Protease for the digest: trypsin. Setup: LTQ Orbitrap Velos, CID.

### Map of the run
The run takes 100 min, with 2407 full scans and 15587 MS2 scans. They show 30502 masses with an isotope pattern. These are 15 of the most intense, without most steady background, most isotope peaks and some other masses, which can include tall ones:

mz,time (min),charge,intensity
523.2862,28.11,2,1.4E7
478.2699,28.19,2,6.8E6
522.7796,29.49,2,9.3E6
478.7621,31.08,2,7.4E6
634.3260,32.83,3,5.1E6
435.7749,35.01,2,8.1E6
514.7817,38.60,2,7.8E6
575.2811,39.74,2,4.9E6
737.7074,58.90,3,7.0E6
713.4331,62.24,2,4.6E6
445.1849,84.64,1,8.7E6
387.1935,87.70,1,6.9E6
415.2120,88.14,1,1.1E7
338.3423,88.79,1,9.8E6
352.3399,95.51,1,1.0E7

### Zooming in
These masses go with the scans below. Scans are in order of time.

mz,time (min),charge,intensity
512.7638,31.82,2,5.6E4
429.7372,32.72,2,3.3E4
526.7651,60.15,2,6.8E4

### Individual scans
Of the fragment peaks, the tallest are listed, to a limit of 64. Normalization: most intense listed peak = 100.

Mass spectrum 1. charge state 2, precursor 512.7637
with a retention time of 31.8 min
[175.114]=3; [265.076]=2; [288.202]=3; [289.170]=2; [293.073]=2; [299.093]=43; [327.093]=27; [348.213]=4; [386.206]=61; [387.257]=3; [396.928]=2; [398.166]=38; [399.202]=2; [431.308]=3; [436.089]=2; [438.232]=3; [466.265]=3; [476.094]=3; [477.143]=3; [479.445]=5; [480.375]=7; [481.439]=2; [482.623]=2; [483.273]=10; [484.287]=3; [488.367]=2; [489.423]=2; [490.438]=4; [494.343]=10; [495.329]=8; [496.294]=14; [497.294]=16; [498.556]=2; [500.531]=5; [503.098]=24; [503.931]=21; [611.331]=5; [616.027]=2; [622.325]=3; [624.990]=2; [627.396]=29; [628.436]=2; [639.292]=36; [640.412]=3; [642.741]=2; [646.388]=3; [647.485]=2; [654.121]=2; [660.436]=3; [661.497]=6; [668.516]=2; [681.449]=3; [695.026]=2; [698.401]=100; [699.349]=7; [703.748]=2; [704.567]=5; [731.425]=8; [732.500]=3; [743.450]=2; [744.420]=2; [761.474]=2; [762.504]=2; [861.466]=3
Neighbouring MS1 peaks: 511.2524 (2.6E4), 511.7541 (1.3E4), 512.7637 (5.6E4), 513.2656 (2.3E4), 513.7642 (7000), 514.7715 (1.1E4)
Assignment: YYALQPNR
Match confidence: low
Assignments:
y1	175.11
y2	289.17
y3	386.21
b3	398.17
b5	639.29
y6	698.40
y7	861.47

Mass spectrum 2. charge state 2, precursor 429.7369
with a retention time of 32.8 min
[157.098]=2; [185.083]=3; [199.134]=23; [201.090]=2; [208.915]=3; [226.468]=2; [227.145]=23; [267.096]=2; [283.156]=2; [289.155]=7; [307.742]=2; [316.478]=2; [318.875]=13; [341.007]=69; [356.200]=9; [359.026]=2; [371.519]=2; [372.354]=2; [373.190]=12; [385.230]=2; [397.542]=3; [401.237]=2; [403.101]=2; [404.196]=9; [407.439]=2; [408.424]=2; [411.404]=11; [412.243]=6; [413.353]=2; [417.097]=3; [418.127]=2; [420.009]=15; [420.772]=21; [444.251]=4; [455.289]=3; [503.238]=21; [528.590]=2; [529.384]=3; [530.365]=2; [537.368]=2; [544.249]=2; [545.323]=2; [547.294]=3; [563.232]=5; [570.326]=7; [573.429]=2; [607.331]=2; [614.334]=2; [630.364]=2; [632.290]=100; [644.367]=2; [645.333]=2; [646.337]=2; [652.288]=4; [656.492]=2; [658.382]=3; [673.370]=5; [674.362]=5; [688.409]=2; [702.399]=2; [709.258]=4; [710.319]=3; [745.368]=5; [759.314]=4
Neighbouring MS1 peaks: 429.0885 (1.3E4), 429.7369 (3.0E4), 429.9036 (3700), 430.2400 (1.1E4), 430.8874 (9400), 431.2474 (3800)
Assignment: LLEVDNR
Match confidence: medium
Assignments:
y2	289.16
b3	356.20
y6++	373.19
y3	404.20
b4	455.29
y4	503.24
b5	570.33
y5	632.29
y6	745.37

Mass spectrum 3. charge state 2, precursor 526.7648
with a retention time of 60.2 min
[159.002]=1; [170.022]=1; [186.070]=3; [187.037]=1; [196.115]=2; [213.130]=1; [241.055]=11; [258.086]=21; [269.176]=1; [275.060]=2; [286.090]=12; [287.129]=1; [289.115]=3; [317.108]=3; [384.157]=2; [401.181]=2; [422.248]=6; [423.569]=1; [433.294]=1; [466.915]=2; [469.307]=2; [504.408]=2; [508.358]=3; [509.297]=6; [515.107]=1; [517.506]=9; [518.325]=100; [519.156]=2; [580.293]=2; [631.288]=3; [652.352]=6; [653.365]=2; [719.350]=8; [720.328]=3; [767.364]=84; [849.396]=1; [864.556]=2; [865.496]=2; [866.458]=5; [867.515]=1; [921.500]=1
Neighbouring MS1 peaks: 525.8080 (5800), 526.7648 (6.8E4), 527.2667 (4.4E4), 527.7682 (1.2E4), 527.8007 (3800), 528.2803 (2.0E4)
Assignment: WVDMVFAGK
Match confidence: high
Assignments:
b3	401.18
y4	422.25
b5	631.29
y6	652.35
y6 isotope	653.37
y7	767.36
b7	849.40
y8	866.46

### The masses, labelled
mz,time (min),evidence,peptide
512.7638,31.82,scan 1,YYALQPNR (uncertain)
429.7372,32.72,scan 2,LLEVDNR (uncertain)
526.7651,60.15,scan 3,WVDMVFAGK